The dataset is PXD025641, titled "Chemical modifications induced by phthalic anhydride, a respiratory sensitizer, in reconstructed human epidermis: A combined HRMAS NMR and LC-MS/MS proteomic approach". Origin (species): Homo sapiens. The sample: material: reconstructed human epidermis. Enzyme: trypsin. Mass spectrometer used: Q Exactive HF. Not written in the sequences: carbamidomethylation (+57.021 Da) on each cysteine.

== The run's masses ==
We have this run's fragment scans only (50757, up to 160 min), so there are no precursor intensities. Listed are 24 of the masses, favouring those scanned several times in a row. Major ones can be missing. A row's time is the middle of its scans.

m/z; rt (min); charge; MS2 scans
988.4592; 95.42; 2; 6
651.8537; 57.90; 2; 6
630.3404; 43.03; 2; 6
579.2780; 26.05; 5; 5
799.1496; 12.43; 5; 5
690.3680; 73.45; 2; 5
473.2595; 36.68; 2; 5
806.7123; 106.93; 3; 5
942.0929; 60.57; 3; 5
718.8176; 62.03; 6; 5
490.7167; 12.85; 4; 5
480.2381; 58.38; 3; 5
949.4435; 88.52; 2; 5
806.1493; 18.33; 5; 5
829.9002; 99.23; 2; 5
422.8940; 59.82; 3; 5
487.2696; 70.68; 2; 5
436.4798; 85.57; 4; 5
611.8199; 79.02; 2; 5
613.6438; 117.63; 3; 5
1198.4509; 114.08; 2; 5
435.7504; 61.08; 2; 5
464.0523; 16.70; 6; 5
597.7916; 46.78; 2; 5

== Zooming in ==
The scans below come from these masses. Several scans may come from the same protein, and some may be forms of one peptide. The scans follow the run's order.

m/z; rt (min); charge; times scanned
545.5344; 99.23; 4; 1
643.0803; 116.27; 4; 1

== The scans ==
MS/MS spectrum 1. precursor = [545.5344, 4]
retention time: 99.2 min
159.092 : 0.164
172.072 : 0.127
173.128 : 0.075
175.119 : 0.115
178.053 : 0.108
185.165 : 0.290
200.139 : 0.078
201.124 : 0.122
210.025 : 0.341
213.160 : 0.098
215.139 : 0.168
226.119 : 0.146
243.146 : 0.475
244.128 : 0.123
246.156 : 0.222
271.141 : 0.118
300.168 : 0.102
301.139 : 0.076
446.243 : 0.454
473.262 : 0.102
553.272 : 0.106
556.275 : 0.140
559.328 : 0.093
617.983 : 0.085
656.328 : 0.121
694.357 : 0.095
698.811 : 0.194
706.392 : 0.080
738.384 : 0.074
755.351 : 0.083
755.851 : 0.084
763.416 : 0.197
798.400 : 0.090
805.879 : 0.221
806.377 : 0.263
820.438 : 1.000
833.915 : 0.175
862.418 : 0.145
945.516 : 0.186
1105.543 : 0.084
First choice: VLDKLTLCMCPERPFTAK
Estimated probability: 0.90
Source protein: Three prime repair exonuclease 2 (TREX2, Q9BQ50)
Fragment matches:
185.165  a2
200.139  y2-18
201.124  y2-17
213.160  b2
473.262  y8^2
553.272  y9^2
617.983  y15^3
656.328  y16^3
698.811  y11^2
755.351  y12^2
755.851  y12^2 iso1
805.879  y13^2
806.377  y13^2 iso1
862.418  y14^2
945.516  y8
1105.543  y9

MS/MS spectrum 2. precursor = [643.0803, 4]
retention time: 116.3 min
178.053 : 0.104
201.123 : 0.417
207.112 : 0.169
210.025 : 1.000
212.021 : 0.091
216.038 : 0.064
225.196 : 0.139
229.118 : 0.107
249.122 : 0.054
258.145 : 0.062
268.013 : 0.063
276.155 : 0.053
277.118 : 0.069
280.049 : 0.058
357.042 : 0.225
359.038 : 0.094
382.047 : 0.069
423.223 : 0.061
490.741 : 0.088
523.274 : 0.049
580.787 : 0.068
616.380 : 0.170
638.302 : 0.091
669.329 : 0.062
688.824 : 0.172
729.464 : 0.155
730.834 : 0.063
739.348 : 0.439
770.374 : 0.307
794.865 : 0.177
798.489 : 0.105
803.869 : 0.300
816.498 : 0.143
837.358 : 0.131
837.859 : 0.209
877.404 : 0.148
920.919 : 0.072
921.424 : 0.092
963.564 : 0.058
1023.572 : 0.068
First choice: KLFIGGLSFETTDDSLREHFEK
Estimated probability: 0.99
Source protein: Heterogeneous nuclear ribonucleoprotein A3 (HNRNPA3, P51991)
Fragment matches:
258.145  y2-18
276.155  y2
423.223  y3
523.274  y8^2
580.787  y9^2
616.380  b6
638.302  y10^2
688.824  y11^2
729.464  b7
730.834  y12-17^2
739.348  y12^2
794.865  y13-18^2
798.489  b8-18
803.869  y13^2
816.498  b8
877.404  y14^2
920.919  y15^2
921.424  y15^2 iso1
963.564  b9

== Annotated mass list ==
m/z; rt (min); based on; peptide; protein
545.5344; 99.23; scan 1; VLDKLTLCMCPERPFTAK; TREX2
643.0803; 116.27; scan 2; KLFIGGLSFETTDDSLREHFEK; HNRNPA3